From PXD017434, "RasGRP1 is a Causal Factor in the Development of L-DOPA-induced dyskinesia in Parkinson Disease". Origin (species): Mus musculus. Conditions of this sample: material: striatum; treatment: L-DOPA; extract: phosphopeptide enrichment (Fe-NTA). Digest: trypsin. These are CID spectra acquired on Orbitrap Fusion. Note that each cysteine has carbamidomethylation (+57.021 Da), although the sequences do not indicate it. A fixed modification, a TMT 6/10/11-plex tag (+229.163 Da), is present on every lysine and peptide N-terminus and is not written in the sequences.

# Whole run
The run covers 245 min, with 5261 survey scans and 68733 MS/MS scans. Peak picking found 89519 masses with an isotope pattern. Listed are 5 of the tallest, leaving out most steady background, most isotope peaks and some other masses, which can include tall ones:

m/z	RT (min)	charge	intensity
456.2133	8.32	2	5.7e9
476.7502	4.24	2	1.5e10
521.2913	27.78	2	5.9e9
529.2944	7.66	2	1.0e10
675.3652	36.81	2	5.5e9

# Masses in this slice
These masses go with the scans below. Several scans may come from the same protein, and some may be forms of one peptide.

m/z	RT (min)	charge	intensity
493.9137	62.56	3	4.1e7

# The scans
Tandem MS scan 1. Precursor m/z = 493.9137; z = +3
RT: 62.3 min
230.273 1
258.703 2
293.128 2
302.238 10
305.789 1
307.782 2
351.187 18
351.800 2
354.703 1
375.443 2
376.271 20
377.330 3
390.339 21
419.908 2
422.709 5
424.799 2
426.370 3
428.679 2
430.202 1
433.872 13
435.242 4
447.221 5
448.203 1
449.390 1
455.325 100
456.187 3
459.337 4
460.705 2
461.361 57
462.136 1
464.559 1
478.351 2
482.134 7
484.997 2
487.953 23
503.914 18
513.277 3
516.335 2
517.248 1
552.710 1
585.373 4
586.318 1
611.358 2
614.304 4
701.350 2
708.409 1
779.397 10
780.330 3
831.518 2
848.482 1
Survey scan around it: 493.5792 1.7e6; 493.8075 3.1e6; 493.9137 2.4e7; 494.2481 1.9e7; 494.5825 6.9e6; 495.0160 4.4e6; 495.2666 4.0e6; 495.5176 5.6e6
Explained peaks: 376.271: y(1)+, 614.304: y(3)+, 701.350: y(4)+, 351.187: y(4)++, 779.397: b(5)+, 516.335: y(3)-H3PO4+
Putative peptide: TVT(ph)PASS(ph)AK (60%) or TVT(ph)PAS(ph)SAK (20%)
Protein: Dihydropyrimidinase-related protein 2 (Dpysl2, O08553), if the peptide is right

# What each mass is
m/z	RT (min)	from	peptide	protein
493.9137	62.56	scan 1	TVT(ph)PASS(ph)AK (uncertain)	Dpysl2, if the peptide is right